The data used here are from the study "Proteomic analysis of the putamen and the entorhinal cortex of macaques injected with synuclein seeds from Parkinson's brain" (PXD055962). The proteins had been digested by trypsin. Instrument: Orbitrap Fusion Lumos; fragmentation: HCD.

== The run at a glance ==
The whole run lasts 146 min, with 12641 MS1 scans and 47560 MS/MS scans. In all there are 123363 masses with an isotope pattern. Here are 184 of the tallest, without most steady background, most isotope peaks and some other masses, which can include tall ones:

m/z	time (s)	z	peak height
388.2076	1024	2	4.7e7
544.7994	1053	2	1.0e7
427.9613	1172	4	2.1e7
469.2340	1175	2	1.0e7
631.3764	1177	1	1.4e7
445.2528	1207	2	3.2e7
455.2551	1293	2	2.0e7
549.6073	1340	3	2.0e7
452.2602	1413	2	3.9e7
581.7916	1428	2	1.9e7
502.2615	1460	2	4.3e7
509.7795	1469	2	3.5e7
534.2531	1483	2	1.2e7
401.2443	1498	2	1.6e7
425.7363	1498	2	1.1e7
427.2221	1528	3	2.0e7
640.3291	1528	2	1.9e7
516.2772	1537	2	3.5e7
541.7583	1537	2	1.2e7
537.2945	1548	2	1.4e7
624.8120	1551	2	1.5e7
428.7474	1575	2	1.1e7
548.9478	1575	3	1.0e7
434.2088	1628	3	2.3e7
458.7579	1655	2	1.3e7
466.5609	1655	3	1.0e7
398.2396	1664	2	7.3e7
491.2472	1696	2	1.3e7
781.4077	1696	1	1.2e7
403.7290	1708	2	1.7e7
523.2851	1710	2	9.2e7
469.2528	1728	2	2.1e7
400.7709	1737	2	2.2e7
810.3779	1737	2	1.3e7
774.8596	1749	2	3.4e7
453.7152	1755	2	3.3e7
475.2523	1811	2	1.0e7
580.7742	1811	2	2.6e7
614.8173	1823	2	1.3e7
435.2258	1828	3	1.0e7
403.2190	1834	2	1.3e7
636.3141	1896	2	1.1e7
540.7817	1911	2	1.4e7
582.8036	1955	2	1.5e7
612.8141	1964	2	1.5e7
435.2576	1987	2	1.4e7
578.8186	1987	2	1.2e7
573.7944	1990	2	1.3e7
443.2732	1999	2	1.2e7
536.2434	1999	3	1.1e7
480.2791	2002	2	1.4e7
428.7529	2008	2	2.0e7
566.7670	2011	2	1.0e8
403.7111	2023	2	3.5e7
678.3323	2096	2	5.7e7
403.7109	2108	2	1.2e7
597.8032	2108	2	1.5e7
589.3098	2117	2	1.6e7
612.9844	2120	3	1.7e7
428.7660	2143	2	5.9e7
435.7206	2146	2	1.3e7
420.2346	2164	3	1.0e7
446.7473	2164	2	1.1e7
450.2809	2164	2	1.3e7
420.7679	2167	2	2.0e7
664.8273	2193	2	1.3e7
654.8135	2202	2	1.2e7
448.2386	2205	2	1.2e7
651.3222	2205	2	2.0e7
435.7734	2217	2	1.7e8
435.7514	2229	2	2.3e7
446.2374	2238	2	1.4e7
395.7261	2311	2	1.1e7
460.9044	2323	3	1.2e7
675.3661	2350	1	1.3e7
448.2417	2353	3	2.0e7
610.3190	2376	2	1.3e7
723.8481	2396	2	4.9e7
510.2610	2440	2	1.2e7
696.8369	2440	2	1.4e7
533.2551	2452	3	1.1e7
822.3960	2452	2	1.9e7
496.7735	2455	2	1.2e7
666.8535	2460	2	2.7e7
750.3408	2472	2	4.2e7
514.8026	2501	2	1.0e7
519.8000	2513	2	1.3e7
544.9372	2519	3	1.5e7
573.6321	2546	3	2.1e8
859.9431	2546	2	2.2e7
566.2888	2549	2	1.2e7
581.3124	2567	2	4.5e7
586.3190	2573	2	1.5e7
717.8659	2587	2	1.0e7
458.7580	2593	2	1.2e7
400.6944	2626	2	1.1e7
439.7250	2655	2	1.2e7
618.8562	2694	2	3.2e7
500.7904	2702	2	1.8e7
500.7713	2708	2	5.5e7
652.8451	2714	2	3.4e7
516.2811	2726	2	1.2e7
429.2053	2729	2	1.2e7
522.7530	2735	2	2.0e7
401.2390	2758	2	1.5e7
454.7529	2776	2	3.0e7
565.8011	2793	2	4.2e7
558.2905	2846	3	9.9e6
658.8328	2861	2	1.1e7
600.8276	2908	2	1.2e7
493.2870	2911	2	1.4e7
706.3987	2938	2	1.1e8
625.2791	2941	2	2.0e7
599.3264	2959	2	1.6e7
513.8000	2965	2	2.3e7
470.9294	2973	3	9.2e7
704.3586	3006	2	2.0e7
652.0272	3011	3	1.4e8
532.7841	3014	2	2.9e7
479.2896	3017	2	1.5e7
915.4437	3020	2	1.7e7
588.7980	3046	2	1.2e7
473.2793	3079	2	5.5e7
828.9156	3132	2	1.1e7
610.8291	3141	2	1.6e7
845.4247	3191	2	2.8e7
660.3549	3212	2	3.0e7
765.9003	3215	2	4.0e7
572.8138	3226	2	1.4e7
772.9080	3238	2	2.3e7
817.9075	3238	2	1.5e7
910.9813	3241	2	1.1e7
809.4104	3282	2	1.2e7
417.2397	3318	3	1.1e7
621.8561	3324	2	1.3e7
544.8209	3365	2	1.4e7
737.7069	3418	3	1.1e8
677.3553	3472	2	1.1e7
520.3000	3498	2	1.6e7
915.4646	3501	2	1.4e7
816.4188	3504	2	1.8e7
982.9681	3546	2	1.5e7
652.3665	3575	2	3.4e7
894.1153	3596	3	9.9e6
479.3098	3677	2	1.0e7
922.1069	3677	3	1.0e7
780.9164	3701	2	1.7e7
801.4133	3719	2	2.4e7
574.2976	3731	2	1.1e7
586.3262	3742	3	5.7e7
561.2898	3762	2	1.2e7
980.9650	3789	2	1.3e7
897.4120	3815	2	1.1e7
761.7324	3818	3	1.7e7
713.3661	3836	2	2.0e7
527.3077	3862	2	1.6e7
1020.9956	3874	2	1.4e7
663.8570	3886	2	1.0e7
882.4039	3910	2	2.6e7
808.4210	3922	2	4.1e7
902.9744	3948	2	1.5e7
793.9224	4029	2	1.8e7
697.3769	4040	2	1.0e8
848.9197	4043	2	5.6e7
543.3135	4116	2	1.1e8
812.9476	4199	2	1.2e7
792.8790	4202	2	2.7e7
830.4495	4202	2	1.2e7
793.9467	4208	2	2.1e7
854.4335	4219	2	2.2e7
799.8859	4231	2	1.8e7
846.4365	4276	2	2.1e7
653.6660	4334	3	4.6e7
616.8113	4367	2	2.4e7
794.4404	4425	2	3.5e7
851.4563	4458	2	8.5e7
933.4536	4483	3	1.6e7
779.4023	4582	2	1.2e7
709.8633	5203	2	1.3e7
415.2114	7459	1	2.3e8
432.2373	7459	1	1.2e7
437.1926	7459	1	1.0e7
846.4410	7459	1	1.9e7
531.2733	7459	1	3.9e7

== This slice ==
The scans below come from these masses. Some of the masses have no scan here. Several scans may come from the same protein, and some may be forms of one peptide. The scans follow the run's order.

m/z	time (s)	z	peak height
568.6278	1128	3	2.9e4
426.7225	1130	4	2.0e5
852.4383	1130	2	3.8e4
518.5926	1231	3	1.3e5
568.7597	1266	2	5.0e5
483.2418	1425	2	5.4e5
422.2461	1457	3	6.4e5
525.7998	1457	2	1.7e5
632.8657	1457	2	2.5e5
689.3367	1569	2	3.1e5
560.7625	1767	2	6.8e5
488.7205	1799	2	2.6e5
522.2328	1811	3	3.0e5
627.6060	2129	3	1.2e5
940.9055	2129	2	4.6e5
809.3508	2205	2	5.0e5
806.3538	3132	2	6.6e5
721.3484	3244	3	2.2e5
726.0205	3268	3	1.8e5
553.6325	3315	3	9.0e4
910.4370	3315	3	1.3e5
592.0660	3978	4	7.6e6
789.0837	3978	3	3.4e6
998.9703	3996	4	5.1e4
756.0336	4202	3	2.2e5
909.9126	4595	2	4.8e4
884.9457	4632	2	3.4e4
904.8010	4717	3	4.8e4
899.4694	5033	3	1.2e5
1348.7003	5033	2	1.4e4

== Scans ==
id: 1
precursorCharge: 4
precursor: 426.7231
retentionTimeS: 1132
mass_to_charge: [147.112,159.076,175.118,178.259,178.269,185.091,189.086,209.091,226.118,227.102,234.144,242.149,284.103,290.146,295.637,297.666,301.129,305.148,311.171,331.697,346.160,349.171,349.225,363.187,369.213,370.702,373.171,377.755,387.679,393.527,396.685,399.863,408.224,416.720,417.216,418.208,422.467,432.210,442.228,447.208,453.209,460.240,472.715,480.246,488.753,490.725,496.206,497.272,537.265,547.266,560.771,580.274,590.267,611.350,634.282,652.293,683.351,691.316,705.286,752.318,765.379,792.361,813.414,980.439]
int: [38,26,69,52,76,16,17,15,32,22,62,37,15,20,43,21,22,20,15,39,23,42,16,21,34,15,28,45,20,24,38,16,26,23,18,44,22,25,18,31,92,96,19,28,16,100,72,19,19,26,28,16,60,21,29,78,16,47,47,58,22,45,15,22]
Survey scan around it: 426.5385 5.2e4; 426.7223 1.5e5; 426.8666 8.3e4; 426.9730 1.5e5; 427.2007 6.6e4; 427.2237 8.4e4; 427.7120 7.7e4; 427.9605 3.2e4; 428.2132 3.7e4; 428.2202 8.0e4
Interpretation: KKEPQISTTTHYN[+0.9840]R
Match probability: 99%
From: Receptor-type tyrosine-protein phosphatase zeta (PTPRZ1, A0A096MQ68, Papio anubis)
Fragment assignments:
175.12	y1+
290.15	y2+
453.21	y3+
590.27	y4+
295.64	y4++
691.32	y5+
346.16	y5++
792.36	y6+
396.69	y6++
447.21	y7++
980.44	y8+
490.73	y8++
547.27	y9++
242.15	b4++
611.35	b5+
765.38	b13++
387.68	y6-H2O++
369.21	b3-NH3+
297.67	b5-NH3++
422.47	p-NH3++++

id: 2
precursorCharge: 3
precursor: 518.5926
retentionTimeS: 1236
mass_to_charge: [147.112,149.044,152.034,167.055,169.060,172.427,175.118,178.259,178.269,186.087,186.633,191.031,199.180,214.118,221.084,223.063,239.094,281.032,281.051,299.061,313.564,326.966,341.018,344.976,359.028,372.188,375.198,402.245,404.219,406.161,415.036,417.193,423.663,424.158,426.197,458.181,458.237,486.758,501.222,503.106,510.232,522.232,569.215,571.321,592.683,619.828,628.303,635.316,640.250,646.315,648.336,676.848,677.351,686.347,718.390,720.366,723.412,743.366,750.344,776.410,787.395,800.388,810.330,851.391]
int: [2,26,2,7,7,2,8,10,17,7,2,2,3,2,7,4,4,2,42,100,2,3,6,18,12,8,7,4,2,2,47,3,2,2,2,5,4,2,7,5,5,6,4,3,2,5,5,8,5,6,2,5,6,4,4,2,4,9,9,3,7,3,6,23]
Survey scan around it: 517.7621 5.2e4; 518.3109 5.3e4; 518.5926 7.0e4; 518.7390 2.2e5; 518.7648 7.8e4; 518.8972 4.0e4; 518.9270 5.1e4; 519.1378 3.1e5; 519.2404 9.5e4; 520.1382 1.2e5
Interpretation: GGSGGGGSGEKPSGPIPR
Match probability: 90%
From: DM1 locus, WD repeat containing (DMWD, A0A0A0MVK8, Papio anubis)
Fragment assignments:
175.12	y1+
723.41	y7+
619.83	y13++
648.34	y14++
676.85	y15++
720.37	y16++
677.35	y15++ isotope
Looks chimeric with: GQTDLM[+15.9949]AER (2+, m/z 518.74): b2+ 186.09, y3+ 375.20, y4+ 522.23, y5+ 635.32, y6+ 750.34, y7+ 851.39

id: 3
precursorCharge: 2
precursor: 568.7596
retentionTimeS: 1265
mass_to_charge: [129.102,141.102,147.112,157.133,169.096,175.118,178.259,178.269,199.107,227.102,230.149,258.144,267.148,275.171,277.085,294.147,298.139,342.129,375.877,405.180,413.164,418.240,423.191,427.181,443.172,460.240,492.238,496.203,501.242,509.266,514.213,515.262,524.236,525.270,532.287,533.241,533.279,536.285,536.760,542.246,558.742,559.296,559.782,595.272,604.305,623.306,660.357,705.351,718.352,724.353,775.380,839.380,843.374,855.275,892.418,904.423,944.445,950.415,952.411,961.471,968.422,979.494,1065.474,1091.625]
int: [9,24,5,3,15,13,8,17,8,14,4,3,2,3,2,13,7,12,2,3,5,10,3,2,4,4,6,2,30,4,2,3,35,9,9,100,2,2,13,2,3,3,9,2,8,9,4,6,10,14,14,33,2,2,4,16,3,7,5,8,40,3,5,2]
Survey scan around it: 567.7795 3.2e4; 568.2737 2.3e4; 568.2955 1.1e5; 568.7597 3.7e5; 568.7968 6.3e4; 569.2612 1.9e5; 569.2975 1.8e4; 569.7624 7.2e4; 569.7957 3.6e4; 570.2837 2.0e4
Interpretation: APEDTVTEM[+15.9949]K
Match probability: 99%
From: Microtubule associated protein 1A (MAP1A, A0A096NSP2, Papio anubis)
Fragment assignments:
147.11	y1+
294.15	y2+
423.19	y3+
524.24	y4+
623.31	y5+
724.35	y6+
839.38	y7+
968.42	y8+
1065.47	y9+
533.24	y9++
169.10	b2+
298.14	b3+
413.16	b4+
514.21	b5+
843.37	b8+
129.10	y1-H2O+
230.15	y2-CH4SO+
405.18	y3-H2O+
460.24	y4-CH4SO+
660.36	y6-CH4SO+
775.38	y7-CH4SO+
904.42	y8-CH4SO+
950.42	y8-H2O+
501.24	y9-CH4SO++
496.20	b5-H2O+
595.27	b6-H2O+
141.10	a2+
536.76	p-CH4SO++
199.11	int PE-CO
227.10	int PE
277.09	int EM[+15.9949]
342.13	int PED
443.17	int PEDT
542.25	int PEDTV

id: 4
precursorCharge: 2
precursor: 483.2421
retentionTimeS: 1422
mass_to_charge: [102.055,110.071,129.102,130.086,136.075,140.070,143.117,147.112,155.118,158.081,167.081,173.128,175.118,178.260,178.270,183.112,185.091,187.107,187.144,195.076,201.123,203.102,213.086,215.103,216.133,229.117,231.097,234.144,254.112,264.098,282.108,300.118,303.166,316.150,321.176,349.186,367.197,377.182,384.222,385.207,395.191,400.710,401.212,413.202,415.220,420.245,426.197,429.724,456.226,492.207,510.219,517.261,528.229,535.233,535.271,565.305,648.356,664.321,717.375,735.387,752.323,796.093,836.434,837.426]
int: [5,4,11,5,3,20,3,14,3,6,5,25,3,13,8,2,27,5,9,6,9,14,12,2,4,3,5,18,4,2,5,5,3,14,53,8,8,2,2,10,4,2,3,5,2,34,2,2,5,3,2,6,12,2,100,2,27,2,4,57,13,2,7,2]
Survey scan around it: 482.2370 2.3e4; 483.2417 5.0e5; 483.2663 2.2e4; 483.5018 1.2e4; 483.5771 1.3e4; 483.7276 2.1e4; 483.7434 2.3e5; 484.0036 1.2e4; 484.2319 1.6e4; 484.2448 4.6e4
Interpretation: ETSLDVSSK
Match probability: 99%
From: Microtubule associated protein 1A (MAP1A, A0A096NSP2, Papio anubis)
Fragment assignments:
147.11	y1+
234.14	y2+
321.18	y3+
420.25	y4+
535.27	y5+
648.36	y6+
735.39	y7+
836.43	y8+
231.10	b2+
129.10	y1-H2O+
130.09	y1-NH3+
216.13	y2-H2O+
303.17	y3-H2O+
517.26	y5-H2O+
717.38	y7-H2O+
213.09	b2-H2O+
300.12	b3-H2O+
413.20	b4-H2O+
528.23	b5-H2O+
102.06	a1+
203.10	a2+
173.13	int SL-CO
183.11	int SL-H2O
187.11	int VS
201.12	int SL
215.10	int DV
229.12	int LD
316.15	int SLD
415.22	int SLDV

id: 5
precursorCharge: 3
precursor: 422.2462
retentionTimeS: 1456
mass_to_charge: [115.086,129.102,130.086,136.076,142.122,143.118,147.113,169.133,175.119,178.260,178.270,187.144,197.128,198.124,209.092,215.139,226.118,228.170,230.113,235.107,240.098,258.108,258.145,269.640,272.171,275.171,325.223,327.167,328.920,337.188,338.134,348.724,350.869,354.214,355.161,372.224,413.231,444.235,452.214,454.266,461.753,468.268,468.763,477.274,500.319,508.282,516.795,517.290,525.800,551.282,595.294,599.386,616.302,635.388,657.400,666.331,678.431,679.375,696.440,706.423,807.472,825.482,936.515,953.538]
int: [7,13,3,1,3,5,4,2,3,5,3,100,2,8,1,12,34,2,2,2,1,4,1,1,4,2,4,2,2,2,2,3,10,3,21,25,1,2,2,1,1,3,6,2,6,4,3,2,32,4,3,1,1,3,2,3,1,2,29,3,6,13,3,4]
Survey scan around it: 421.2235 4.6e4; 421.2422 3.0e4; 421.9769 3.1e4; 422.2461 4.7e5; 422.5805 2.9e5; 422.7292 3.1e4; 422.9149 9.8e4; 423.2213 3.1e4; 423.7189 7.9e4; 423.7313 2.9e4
Interpretation: TLPQEPVKPQK
Match probability: 99%
From: Microtubule associated protein 1A (MAP1A, A0A096NSP2, Papio anubis)
Fragment assignments:
147.11	y1+
275.17	y2+
372.22	y3+
500.32	y4+
599.39	y5+
696.44	y6+
348.72	y6++
825.48	y7+
953.54	y8+
477.27	y8++
525.80	y9++
350.87	y9+++
215.14	b2+
129.10	y1-H2O+
130.09	y1-NH3+
258.15	y2-NH3+
354.21	y3-H2O+
807.47	y7-H2O+
936.52	y8-NH3+
468.27	y8-H2O++
468.76	y8-NH3++
516.80	y9-H2O++
517.29	y9-NH3++
197.13	b2-H2O+
551.28	b5-H2O+
187.14	a2+
198.12	int PQ-CO
226.12	int PQ
228.17	int VK
230.11	int QE-CO
240.10	int QE-H2O
258.11	int QE
325.22	int PVK
355.16	int PQE
452.21	int PQEP
454.27	int EPVK
679.38	int PQEPVK

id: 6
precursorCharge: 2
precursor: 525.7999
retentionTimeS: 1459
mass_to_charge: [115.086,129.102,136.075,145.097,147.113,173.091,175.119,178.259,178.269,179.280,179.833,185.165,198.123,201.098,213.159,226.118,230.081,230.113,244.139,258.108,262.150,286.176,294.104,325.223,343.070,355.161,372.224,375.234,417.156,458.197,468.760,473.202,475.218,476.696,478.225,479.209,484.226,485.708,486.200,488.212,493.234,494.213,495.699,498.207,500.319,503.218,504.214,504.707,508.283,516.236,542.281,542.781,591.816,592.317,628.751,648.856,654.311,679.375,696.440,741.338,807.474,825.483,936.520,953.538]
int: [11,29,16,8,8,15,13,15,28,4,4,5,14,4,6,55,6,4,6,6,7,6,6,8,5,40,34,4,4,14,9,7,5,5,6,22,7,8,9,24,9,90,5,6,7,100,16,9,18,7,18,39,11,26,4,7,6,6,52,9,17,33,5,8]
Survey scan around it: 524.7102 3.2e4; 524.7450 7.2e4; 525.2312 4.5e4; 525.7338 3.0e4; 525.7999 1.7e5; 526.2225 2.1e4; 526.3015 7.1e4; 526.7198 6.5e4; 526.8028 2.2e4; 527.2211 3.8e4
Relative to scan 5, this peptide measures about 214.13 Da lighter. The two peak together, so the shorter may have broken off the longer in the ion source. Shared peaks include scan 5's y1+, y3+, y4+, y6+, y7+ and y8+.
Interpretation: PQEPVKPQK
Match probability: 99%
From: Microtubule associated protein 1A (MAP1A, A0A096NSP2, Papio anubis)
Fragment assignments:
147.11	y1+
372.22	y3+
500.32	y4+
696.44	y6+
825.48	y7+
953.54	y8+
226.12	b2+
355.16	b3+
679.38	b6+
129.10	y1-H2O+
807.47	y7-H2O+
936.52	y8-NH3+
468.76	y8-NH3++
198.12	a2+
325.22	int PVK

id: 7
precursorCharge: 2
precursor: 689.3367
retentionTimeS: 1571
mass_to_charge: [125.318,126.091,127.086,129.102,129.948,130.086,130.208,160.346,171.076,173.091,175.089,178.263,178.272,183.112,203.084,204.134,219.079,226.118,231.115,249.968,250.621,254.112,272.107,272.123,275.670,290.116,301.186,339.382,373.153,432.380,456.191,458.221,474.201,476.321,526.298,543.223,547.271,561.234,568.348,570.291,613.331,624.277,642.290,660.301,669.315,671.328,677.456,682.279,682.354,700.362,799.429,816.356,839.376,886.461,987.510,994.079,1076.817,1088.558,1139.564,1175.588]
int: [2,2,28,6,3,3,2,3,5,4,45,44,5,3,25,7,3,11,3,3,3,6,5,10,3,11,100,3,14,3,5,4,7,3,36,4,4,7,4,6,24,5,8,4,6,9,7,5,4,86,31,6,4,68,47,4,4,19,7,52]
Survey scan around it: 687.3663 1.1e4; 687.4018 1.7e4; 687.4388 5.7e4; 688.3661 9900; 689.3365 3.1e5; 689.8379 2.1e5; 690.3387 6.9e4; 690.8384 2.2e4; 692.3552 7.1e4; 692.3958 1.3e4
Interpretation: AMSTTSVSSPQPGK
Match probability: 99%
From: Drebrin-like protein (DBNL, A0A2I3M4Z2, Papio anubis)
Fragment assignments:
204.13	y2+
301.19	y3+
526.30	y5+
613.33	y6+
700.36	y7+
799.43	y8+
886.46	y9+
987.51	y10+
1088.56	y11+
1175.59	y12+
203.08	b2+
290.12	b3+
129.10	y1-H2O+
130.09	y1-NH3+
682.35	y7-H2O+
272.11	b3-H2O+
373.15	b4-H2O+
474.20	b5-H2O+
561.23	b6-H2O+
660.30	b7-H2O+
175.09	a2+
219.08	int MS
226.12	int PQ
254.11	int SSP-H2O
272.12	int SSP

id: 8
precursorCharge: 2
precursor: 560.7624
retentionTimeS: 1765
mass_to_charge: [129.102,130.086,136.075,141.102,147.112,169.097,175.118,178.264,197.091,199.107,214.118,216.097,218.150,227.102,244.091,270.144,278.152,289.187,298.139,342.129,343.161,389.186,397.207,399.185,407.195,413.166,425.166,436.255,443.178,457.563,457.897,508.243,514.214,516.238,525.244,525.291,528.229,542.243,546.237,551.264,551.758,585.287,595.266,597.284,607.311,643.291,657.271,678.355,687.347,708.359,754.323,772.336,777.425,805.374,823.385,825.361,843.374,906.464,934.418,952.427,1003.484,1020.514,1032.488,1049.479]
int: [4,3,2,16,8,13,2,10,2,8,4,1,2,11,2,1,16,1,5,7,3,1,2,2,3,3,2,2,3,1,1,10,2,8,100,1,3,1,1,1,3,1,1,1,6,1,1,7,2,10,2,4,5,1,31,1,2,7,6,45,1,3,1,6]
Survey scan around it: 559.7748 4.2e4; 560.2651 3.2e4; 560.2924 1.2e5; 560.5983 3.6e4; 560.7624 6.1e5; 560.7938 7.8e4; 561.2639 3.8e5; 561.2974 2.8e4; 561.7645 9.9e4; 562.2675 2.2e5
Relative to scan 3, the neutral mass is about 15.99 Da lighter. Recurring here: that scan's b2+, b3+, b4+, b5+, b8+ and y1+. Shifted by that mass: that scan's y2+ to 278.15, y3+ to 407.20, y4+ to 508.24, y5+ to 607.31, y6+ to 708.36.
Interpretation: APEDTVTEMK
Match probability: 99%
From: Microtubule associated protein 1A (MAP1A, A0A096NSP2, Papio anubis)
Fragment assignments:
147.11	y1+
278.15	y2+
407.20	y3+
508.24	y4+
607.31	y5+
708.36	y6+
823.39	y7+
952.43	y8+
1049.48	y9+
525.24	y9++
169.10	b2+
298.14	b3+
413.17	b4+
514.21	b5+
843.37	b8+
129.10	y1-H2O+
130.09	y1-NH3+
389.19	y3-H2O+
805.37	y7-H2O+
934.42	y8-H2O+
516.24	y9-H2O++
595.27	b6-H2O+
825.36	b8-H2O+
141.10	a2+
270.14	a3+
551.76	p-H2O++
199.11	int PE-CO
227.10	int PE
342.13	int PED
443.18	int PEDT
542.24	int PEDTV
643.29	int PEDTVT
Looks chimeric with: VNEVNQFAAK (2+, m/z 560.29): b2+ 214.12, y2+ 218.15, y3+ 289.19, b3+ 343.16, y4+ 436.26, y6+ 678.36, y7+ 777.43, y8+ 906.46, y9+ 1020.51

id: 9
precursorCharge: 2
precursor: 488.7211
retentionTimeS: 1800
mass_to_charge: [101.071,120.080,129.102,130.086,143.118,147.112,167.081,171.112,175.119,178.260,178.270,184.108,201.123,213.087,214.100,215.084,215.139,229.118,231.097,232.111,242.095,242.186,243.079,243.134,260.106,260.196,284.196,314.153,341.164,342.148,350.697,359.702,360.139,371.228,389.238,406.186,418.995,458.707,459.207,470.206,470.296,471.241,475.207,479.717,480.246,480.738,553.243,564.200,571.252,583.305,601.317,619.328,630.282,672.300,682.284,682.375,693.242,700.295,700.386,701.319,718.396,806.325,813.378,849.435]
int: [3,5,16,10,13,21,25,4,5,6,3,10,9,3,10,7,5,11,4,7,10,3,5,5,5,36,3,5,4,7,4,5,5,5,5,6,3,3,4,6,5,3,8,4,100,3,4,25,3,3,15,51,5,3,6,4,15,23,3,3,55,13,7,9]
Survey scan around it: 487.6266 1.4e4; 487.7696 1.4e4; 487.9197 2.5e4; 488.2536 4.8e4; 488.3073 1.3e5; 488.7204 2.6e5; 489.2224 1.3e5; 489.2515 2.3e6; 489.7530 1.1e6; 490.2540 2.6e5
Interpretation: none found

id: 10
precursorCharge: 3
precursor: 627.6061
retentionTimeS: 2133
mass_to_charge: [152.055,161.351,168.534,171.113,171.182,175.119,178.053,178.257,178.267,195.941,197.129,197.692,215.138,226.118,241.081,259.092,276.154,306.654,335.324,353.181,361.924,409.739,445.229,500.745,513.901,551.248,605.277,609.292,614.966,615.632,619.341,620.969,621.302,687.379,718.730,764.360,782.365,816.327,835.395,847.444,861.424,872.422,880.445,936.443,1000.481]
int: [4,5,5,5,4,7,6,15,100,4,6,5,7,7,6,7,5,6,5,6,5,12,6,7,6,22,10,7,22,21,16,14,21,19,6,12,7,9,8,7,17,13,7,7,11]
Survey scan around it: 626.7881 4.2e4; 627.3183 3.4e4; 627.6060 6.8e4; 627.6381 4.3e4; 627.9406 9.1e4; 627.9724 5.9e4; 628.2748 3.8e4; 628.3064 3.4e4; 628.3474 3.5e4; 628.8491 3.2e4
Interpretation: AVEEEEEETANVGMSEK
Match probability: 90%
From: Microtubule associated protein 1A (MAP1A, A0A096NSP2, Papio anubis)
Fragment assignments:
276.15	y2+
551.25	y5+
764.36	y7+
835.40	y8+
936.44	y9+
171.11	b2+
816.33	b7+

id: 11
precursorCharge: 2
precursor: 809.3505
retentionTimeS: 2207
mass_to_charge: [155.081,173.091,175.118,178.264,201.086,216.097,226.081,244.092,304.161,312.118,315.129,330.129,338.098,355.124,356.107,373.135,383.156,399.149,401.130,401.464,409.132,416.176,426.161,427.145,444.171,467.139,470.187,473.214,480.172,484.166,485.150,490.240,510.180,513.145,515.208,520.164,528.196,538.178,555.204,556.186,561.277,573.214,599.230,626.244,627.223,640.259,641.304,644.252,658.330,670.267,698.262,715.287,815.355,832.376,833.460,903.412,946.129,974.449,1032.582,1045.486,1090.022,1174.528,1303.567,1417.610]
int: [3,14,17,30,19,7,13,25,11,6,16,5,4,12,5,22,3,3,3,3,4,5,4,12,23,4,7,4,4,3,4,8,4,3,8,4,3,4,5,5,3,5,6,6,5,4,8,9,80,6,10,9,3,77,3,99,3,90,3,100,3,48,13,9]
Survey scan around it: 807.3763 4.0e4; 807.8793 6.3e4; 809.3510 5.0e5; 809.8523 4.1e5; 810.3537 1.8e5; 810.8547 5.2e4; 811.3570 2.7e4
Interpretation: AENEEAAAC[+71.0371]PAWER
Match probability: 90%
From: Microtubule associated protein 1A (MAP1A, A0A096NSP2, Papio anubis)
Fragment assignments:
175.12	y1+
304.16	y2+
490.24	y3+
561.28	y4+
658.33	y5+
832.38	y6+
903.41	y7+
974.45	y8+
1045.49	y9+
1174.53	y10+
1303.57	y11+
1417.61	y12+
201.09	b2+
315.13	b3+
444.17	b4+
573.21	b5+
644.25	b6+
715.29	b7+
473.21	y3-NH3+
641.30	y5-NH3+
815.36	y6-NH3+
426.16	b4-H2O+
427.15	b4-NH3+
555.20	b5-H2O+
556.19	b5-NH3+
626.24	b6-H2O+
627.22	b6-NH3+
698.26	b7-NH3+
173.09	a2+
416.18	a4+
216.10	int EN-CO
226.08	int EN-H2O
244.09	int EN
312.12	int EEA-H2O
330.13	int EEA
355.12	int ENE-H2O
373.14	int ENE

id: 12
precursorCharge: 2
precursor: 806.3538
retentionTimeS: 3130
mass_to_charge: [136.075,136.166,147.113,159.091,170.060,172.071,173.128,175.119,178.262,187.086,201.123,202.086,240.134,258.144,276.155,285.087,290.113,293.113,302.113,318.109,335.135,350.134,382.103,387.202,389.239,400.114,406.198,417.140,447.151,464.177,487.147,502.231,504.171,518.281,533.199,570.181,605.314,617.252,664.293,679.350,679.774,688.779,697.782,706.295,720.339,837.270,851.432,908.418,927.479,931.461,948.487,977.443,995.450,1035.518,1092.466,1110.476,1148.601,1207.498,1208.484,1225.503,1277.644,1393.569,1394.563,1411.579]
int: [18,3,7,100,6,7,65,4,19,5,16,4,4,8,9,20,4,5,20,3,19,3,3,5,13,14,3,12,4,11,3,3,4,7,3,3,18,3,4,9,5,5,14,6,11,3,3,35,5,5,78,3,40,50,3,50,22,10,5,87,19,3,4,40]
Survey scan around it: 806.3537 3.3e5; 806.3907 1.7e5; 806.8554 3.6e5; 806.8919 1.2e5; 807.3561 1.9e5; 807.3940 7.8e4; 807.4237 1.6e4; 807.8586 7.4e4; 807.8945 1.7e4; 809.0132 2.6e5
Interpretation: SLWDDSTSDSELEK
Match probability: 99%
From: Microtubule associated protein 1A (MAP1A, A0A096NSP2, Papio anubis)
Fragment assignments:
147.11	y1+
276.16	y2+
389.24	y3+
518.28	y4+
605.31	y5+
720.34	y6+
908.42	y8+
995.45	y9+
1110.48	y10+
1225.50	y11+
1411.58	y12+
706.30	y12++
201.12	b2+
387.20	b3+
502.23	b4+
617.25	b5+
258.14	y2-H2O+
977.44	y9-H2O+
1092.47	y10-H2O+
1207.50	y11-H2O+
1208.48	y11-NH3+
1393.57	y12-H2O+
1394.56	y12-NH3+
697.78	y12-NH3++
173.13	a2+
302.11	int WD
417.14	int WDD
504.17	int WDDS
159.09	immonium W
Looks chimeric with: NGYELSPTAAANFTR (2+, m/z 806.39): b2+ 172.07, y1+ 175.12, b3+ 335.14, b4+ 464.18, b6+ 664.29, y6+ 679.35, y8+ 851.43, y9+ 948.49, y10+ 1035.52, y11+ 1148.60, y12+ 1277.64

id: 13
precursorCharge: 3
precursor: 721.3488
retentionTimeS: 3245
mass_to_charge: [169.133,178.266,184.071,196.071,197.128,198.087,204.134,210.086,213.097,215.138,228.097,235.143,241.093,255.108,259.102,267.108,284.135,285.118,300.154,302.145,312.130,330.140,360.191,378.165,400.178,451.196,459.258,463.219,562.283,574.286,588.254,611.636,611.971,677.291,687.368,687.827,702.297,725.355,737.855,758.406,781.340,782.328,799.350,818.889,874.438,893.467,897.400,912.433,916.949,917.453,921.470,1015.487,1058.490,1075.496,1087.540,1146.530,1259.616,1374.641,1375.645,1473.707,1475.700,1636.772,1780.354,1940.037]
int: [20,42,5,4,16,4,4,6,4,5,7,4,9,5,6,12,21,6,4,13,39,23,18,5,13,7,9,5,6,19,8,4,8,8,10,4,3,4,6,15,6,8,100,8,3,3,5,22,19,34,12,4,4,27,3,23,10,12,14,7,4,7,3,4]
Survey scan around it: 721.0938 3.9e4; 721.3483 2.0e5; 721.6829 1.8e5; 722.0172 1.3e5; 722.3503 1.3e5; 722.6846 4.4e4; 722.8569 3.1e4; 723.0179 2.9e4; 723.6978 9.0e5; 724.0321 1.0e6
Interpretation: GGSGAPVYVDLAYIPNHC[+57.0215]SGK
Match probability: 99%
From: Microtubule associated protein 1A (MAP1A, A0A096NSP2, Papio anubis)
Fragment assignments:
204.13	y2+
451.20	y4+
588.25	y5+
702.30	y6+
799.35	y7+
400.18	y7++
912.43	y8+
1075.50	y9+
1146.53	y10+
1259.62	y11+
1374.64	y12+
687.83	y12++
1473.71	y13+
1636.77	y14+
818.89	y14++
916.95	y16++
259.10	b4+
330.14	b5+
1087.54	b12+
781.34	y7-H2O+
782.33	y7-NH3+
1015.49	y19-H2O++
184.07	b3-H2O+
241.09	b4-H2O+
312.13	b5-H2O+
302.15	a5+
169.13	int PV-CO
197.13	int PV
300.15	int DLA
360.19	int PVY
378.17	int YVD
459.26	int PVYV
463.22	int DLAY
574.29	int PVYVD
687.37	int PVYVDL
917.45	y16++ isotope
1375.65	y12+ isotope

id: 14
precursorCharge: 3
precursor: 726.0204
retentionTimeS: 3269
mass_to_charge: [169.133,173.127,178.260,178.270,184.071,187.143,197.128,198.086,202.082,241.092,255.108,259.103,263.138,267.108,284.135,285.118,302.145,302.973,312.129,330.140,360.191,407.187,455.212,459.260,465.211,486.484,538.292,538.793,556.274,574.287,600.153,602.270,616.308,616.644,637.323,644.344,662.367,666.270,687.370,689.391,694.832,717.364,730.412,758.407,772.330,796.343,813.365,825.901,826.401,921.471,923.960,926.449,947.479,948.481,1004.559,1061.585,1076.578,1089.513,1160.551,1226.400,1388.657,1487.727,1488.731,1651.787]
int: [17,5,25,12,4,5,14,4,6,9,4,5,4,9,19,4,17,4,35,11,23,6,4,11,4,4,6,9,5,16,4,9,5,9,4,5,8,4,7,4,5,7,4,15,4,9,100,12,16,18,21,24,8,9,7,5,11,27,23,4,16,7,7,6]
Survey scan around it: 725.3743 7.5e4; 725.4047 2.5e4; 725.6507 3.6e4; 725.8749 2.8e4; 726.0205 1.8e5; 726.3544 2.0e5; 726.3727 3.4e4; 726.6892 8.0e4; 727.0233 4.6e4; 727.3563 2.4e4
Against scan 13, this peptide measures about 14.01 Da heavier. Shared peaks include scan 13's b4+ and b5+. Moved by the same mass, divided by the ion's charge: scan 13's y4+ to 465.21, y5+ to 602.27, y7+ to 813.37, y7++ to 407.19, y8+ to 926.45.
Interpretation: GGSGAPVYVDLAYIPNHC[+71.0371]SGK
Match probability: 70%
From: Microtubule associated protein 1A (MAP1A, A0A096NSP2, Papio anubis), if the peptide is right
Fragment assignments:
465.21	y4+
602.27	y5+
813.37	y7+
407.19	y7++
926.45	y8+
1089.51	y9+
1160.55	y10+
637.32	y11++
1388.66	y12+
694.83	y12++
1487.73	y13+
825.90	y14++
923.96	y16++
202.08	b3+
259.10	b4+
330.14	b5+
796.34	y7-NH3+
455.21	y8-NH3++
184.07	b3-H2O+
241.09	b4-H2O+
312.13	b5-H2O+
302.15	a5+
169.13	int PV-CO
197.13	int PV
263.14	int VY
360.19	int PVY
459.26	int PVYV
574.29	int PVYVD
687.37	int PVYVDL
826.40	y14++ isotope
1488.73	y13+ isotope

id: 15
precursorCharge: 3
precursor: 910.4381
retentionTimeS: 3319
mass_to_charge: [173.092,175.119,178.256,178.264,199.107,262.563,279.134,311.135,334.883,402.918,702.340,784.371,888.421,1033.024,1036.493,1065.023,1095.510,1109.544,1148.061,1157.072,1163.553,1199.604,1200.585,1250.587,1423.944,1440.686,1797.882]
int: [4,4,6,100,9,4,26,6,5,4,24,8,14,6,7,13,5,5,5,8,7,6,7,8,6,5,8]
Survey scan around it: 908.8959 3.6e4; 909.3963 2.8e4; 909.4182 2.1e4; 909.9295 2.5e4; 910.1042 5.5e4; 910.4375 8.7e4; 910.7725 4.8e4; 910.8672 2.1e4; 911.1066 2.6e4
Interpretation: EAQSPSPPHPISM[+15.9949]GPPTLWPETEAR via the M+1 peak
Match probability: 90%
From: Microtubule associated protein 1A (MAP1A, A0A096NSP2, Papio anubis)
Fragment assignments:
175.12	y1+
702.34	y6+
888.42	y7+
1199.60	y10+
1797.88	y16+
1065.02	y19++
1157.07	y21++
1200.59	y22++
1033.02	y19-CH4SO++
1148.06	y21-H2O++
311.14	b3-H2O+
173.09	a2+

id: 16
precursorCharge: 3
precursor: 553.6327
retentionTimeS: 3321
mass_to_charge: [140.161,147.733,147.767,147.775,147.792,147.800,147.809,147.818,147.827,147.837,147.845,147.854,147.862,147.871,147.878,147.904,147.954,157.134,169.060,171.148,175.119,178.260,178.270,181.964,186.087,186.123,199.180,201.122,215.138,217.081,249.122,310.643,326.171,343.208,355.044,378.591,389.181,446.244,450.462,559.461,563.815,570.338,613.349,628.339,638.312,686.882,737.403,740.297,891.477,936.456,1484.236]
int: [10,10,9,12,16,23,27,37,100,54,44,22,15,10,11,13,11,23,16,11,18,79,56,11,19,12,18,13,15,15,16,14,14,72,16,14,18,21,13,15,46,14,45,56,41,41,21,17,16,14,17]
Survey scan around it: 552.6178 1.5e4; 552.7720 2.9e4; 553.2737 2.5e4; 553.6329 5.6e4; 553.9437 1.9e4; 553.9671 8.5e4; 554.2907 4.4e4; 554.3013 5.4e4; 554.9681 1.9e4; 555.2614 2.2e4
Interpretation: ANTFVAELK[+57.0215]GLDPAR
Match probability: 65%
Other candidates: ANTFVAE[+57.0215]LKGLDPAR (10%)
The doubt is over which residue is modified.
From: Malate dehydrogenase (MDH2, A0A096NA99, Papio anubis), if the peptide is right
Fragment assignments (best match):
175.12	y1+
343.21	y3+
628.34	y6+
563.82	y10++
613.35	y11++
686.88	y12++
737.40	y13++
186.09	b2+
169.06	b2-NH3+
326.17	int LDP

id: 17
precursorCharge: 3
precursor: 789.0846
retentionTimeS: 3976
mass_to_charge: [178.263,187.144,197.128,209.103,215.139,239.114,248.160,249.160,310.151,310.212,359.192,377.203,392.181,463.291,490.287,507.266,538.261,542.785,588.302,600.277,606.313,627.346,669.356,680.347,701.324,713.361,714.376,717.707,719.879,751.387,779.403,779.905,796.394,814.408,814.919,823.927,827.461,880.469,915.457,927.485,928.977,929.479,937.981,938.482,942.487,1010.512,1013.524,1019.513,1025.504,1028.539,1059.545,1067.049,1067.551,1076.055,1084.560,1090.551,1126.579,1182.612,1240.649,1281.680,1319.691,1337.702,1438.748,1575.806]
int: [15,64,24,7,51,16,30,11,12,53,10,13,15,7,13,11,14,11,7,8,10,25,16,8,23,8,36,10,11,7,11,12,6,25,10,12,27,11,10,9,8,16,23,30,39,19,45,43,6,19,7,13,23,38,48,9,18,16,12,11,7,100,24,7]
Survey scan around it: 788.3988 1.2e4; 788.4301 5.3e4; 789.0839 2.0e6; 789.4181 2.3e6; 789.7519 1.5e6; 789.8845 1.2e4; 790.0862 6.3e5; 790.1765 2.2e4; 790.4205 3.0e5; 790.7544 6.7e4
Interpretation: LTLYDIAHTPGVAADLSHIETK
Match probability: 99%
From: Malate dehydrogenase (MDH2, A0A096NA99, Papio anubis)
Fragment assignments:
248.16	y2+
377.20	y3+
490.29	y4+
627.35	y5+
714.38	y6+
827.46	y7+
942.49	y8+
1013.52	y9+
507.27	y9++
1084.56	y10+
542.79	y10++
1240.65	y12+
1337.70	y13+
669.36	y13++
1438.75	y14+
719.88	y14++
1575.81	y15+
823.93	y16++
880.47	y17++
937.98	y18++
1019.51	y19++
1076.06	y20++
717.71	y20+++
1126.58	y21++
751.39	y21+++
215.14	b2+
606.31	b5+
927.49	b8+
1028.54	b9+
1182.61	b11+
1281.68	b12+
938.48	b18++
1059.55	b20++
359.19	y3-H2O+
1319.69	y13-H2O+
779.40	y15-H2O++
814.92	y16-H2O++
928.98	y18-H2O++
1067.05	y20-H2O++
197.13	b2-H2O+
310.21	b3-H2O+
588.30	b5-H2O+
929.48	b18-H2O++
187.14	a2+
209.10	int AH
239.11	int HT
310.15	int AHT
392.18	int LYD
779.91	y15-H2O++ isotope
1067.55	y20-H2O++ isotope

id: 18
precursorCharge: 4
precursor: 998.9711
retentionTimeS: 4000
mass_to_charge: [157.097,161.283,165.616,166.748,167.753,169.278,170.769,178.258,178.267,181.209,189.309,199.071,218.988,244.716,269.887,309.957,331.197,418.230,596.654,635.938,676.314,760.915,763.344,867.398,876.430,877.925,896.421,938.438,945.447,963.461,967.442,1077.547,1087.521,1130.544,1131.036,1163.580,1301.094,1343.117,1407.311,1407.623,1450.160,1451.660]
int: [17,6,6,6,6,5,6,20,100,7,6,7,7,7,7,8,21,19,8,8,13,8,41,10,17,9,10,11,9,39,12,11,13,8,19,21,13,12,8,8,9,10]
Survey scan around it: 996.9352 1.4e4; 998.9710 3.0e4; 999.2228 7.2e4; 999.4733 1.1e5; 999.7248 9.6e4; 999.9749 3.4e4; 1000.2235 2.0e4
Interpretation: SPYGLTEQYLHTDRWPEVSPEDTQSLSLSEESPSK
Match probability: 90%
From: Microtubule associated protein 1A (MAP1A, A0A096NSP2, Papio anubis)
Fragment assignments:
331.20	y3+
418.23	y4+
676.31	y6+
763.34	y7+
876.43	y8+
963.46	y9+
1163.58	y11+
867.40	y16++
1130.54	b19++
1301.09	b22++
945.45	y9-H2O+
1343.12	b23-NH3++
1450.16	b25-H2O++
157.10	a2+
1131.04	b19++ isotope

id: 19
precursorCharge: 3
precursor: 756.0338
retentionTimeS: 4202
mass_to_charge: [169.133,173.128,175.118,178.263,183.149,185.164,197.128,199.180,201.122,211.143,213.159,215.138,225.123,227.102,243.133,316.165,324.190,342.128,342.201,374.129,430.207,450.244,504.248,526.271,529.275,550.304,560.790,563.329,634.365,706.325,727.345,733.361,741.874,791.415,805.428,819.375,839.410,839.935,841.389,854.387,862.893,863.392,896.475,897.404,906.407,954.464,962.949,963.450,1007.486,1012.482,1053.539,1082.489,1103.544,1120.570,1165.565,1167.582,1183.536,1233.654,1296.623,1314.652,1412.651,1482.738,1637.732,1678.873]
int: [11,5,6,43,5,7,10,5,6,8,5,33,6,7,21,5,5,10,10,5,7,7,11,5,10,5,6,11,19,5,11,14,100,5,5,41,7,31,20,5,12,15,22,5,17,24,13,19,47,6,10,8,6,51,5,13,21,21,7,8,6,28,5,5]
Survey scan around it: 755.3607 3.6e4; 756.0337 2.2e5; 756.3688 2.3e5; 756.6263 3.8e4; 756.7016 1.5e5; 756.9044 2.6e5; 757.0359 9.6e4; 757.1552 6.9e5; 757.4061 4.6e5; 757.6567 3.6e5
Interpretation: ELVLSSPEDLTQDFEEMKR
Match probability: 99%
From: Microtubule associated protein 1A (MAP1A, A0A096NSP2, Papio anubis)
Fragment assignments:
175.12	y1+
839.41	y6+
1082.49	y8+
1183.54	y9+
1296.62	y10+
706.33	y11++
1637.73	y13+
819.38	y13++
862.89	y14++
906.41	y15++
962.95	y16++
1012.48	y17++
243.13	b2+
342.20	b3+
897.40	y15-H2O++
225.12	b2-H2O+
324.19	b3-H2O+
215.14	a2+
342.13	int PED
863.39	y14++ isotope
963.45	y16++ isotope

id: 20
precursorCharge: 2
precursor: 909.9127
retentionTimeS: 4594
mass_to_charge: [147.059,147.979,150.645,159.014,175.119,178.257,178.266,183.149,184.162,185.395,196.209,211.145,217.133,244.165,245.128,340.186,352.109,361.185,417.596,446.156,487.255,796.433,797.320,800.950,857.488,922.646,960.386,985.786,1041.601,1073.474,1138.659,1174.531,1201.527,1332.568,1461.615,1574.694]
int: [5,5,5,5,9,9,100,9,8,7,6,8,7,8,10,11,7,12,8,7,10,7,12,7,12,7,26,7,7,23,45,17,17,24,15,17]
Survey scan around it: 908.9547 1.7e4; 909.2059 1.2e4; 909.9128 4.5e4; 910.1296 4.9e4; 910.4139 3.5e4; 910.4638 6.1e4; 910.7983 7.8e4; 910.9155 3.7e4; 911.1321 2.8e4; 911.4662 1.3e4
Interpretation: not identified

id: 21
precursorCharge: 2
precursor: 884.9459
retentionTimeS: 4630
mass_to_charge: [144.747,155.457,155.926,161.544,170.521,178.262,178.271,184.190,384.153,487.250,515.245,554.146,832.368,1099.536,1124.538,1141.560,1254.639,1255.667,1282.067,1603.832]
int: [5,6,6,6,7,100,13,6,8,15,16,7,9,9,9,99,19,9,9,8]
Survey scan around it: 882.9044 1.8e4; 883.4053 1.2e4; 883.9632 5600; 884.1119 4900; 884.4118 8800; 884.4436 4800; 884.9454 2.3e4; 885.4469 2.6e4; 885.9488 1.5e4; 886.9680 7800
Interpretation: no peptide assigned

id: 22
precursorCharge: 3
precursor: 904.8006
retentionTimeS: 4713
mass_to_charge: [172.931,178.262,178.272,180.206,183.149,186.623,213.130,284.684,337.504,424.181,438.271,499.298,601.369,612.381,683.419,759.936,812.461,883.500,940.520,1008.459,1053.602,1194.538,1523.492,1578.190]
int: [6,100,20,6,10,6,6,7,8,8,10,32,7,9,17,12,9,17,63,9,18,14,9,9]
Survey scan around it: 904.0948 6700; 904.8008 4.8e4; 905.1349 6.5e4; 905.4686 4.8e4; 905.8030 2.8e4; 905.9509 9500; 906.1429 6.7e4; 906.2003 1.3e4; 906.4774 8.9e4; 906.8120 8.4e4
Interpretation: AIVFETM[+15.9949]EAGEPTGPILGAEALPGGLR
Match probability: 90%
From: Microtubule associated protein 1A (MAP1A, A0A096NSP2, Papio anubis)
Fragment assignments:
499.30	y5+
612.38	y6+
683.42	y7+
812.46	y8+
883.50	y9+
940.52	y10+
1053.60	y11+
759.94	y16++
1008.46	b9+
1194.54	b11+

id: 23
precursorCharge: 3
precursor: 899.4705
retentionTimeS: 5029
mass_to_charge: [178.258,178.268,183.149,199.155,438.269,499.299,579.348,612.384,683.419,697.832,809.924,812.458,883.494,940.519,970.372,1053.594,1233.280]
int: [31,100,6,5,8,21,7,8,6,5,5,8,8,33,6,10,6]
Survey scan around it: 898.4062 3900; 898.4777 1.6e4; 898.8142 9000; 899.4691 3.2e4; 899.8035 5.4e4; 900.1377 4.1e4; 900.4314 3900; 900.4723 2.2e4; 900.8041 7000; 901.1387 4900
Compared with scan 22, the neutral mass is about 15.99 Da lighter. Recurring here: that scan's y5+, y6+, y7+, y8+, y9+, y10+ and y11+.
Interpretation: AIVFETMEAGEPTGPILGAEALPGGLR
Match probability: 90%
From: Microtubule associated protein 1A (MAP1A, A0A096NSP2, Papio anubis)
Fragment assignments:
499.30	y5+
612.38	y6+
683.42	y7+
812.46	y8+
883.49	y9+
940.52	y10+
1053.59	y11+
579.35	int PTGPIL

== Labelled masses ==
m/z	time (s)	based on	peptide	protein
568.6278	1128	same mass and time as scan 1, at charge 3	KKEPQISTTTHYN[+0.9840]R	PTPRZ1
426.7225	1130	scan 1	KKEPQISTTTHYN[+0.9840]R	PTPRZ1
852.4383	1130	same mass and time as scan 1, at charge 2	KKEPQISTTTHYN[+0.9840]R	PTPRZ1
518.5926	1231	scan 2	GGSGGGGSGEKPSGPIPR	DMWD
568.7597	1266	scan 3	APEDTVTEM[+15.9949]K	MAP1A
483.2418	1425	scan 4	ETSLDVSSK	MAP1A
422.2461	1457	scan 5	TLPQEPVKPQK	MAP1A
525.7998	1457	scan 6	PQEPVKPQK	MAP1A
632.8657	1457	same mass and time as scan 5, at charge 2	TLPQEPVKPQK	MAP1A
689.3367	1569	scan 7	AMSTTSVSSPQPGK	DBNL
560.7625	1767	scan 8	APEDTVTEMK	MAP1A
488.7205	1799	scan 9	unassigned	-
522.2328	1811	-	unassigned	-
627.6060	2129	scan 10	AVEEEEEETANVGMSEK	MAP1A
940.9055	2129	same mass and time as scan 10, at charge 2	AVEEEEEETANVGMSEK	MAP1A
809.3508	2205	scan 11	AENEEAAAC[+71.0371]PAWER	MAP1A
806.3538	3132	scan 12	SLWDDSTSDSELEK	MAP1A
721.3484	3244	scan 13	GGSGAPVYVDLAYIPNHC[+57.0215]SGK	MAP1A
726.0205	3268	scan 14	GGSGAPVYVDLAYIPNHC[+71.0371]SGK (uncertain)	MAP1A, if the peptide is right
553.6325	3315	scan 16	ANTFVAELK[+57.0215]GLDPAR (uncertain)	MDH2, if the peptide is right
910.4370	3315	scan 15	EAQSPSPPHPISM[+15.9949]GPPTLWPETEAR via the M+1 peak	MAP1A
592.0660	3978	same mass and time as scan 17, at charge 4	LTLYDIAHTPGVAADLSHIETK	MDH2
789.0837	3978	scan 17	LTLYDIAHTPGVAADLSHIETK	MDH2
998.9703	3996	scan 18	SPYGLTEQYLHTDRWPEVSPEDTQSLSLSEESPSK	MAP1A
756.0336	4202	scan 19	ELVLSSPEDLTQDFEEMKR	MAP1A
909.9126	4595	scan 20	unassigned	-
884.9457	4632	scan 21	unassigned	-
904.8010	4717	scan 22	AIVFETM[+15.9949]EAGEPTGPILGAEALPGGLR	MAP1A
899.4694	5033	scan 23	AIVFETMEAGEPTGPILGAEALPGGLR	MAP1A
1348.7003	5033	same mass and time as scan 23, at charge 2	AIVFETMEAGEPTGPILGAEALPGGLR	MAP1A

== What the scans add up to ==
- Scans 3, 4, 5, 6, 8, 10, 11, 12, 13, 15, 18, 19, 22 and 23: 12 peptides of Microtubule associated protein 1A (MAP1A, A0A096NSP2, Papio anubis). These scans cover residues 522-540, 937-953, 1097-1134, 1172-1215, 1525-1534, 2114-2127, 2136-2160, 2392-2405 and 2700-2720 of its 2818 residues. Scan 14 may belong here too.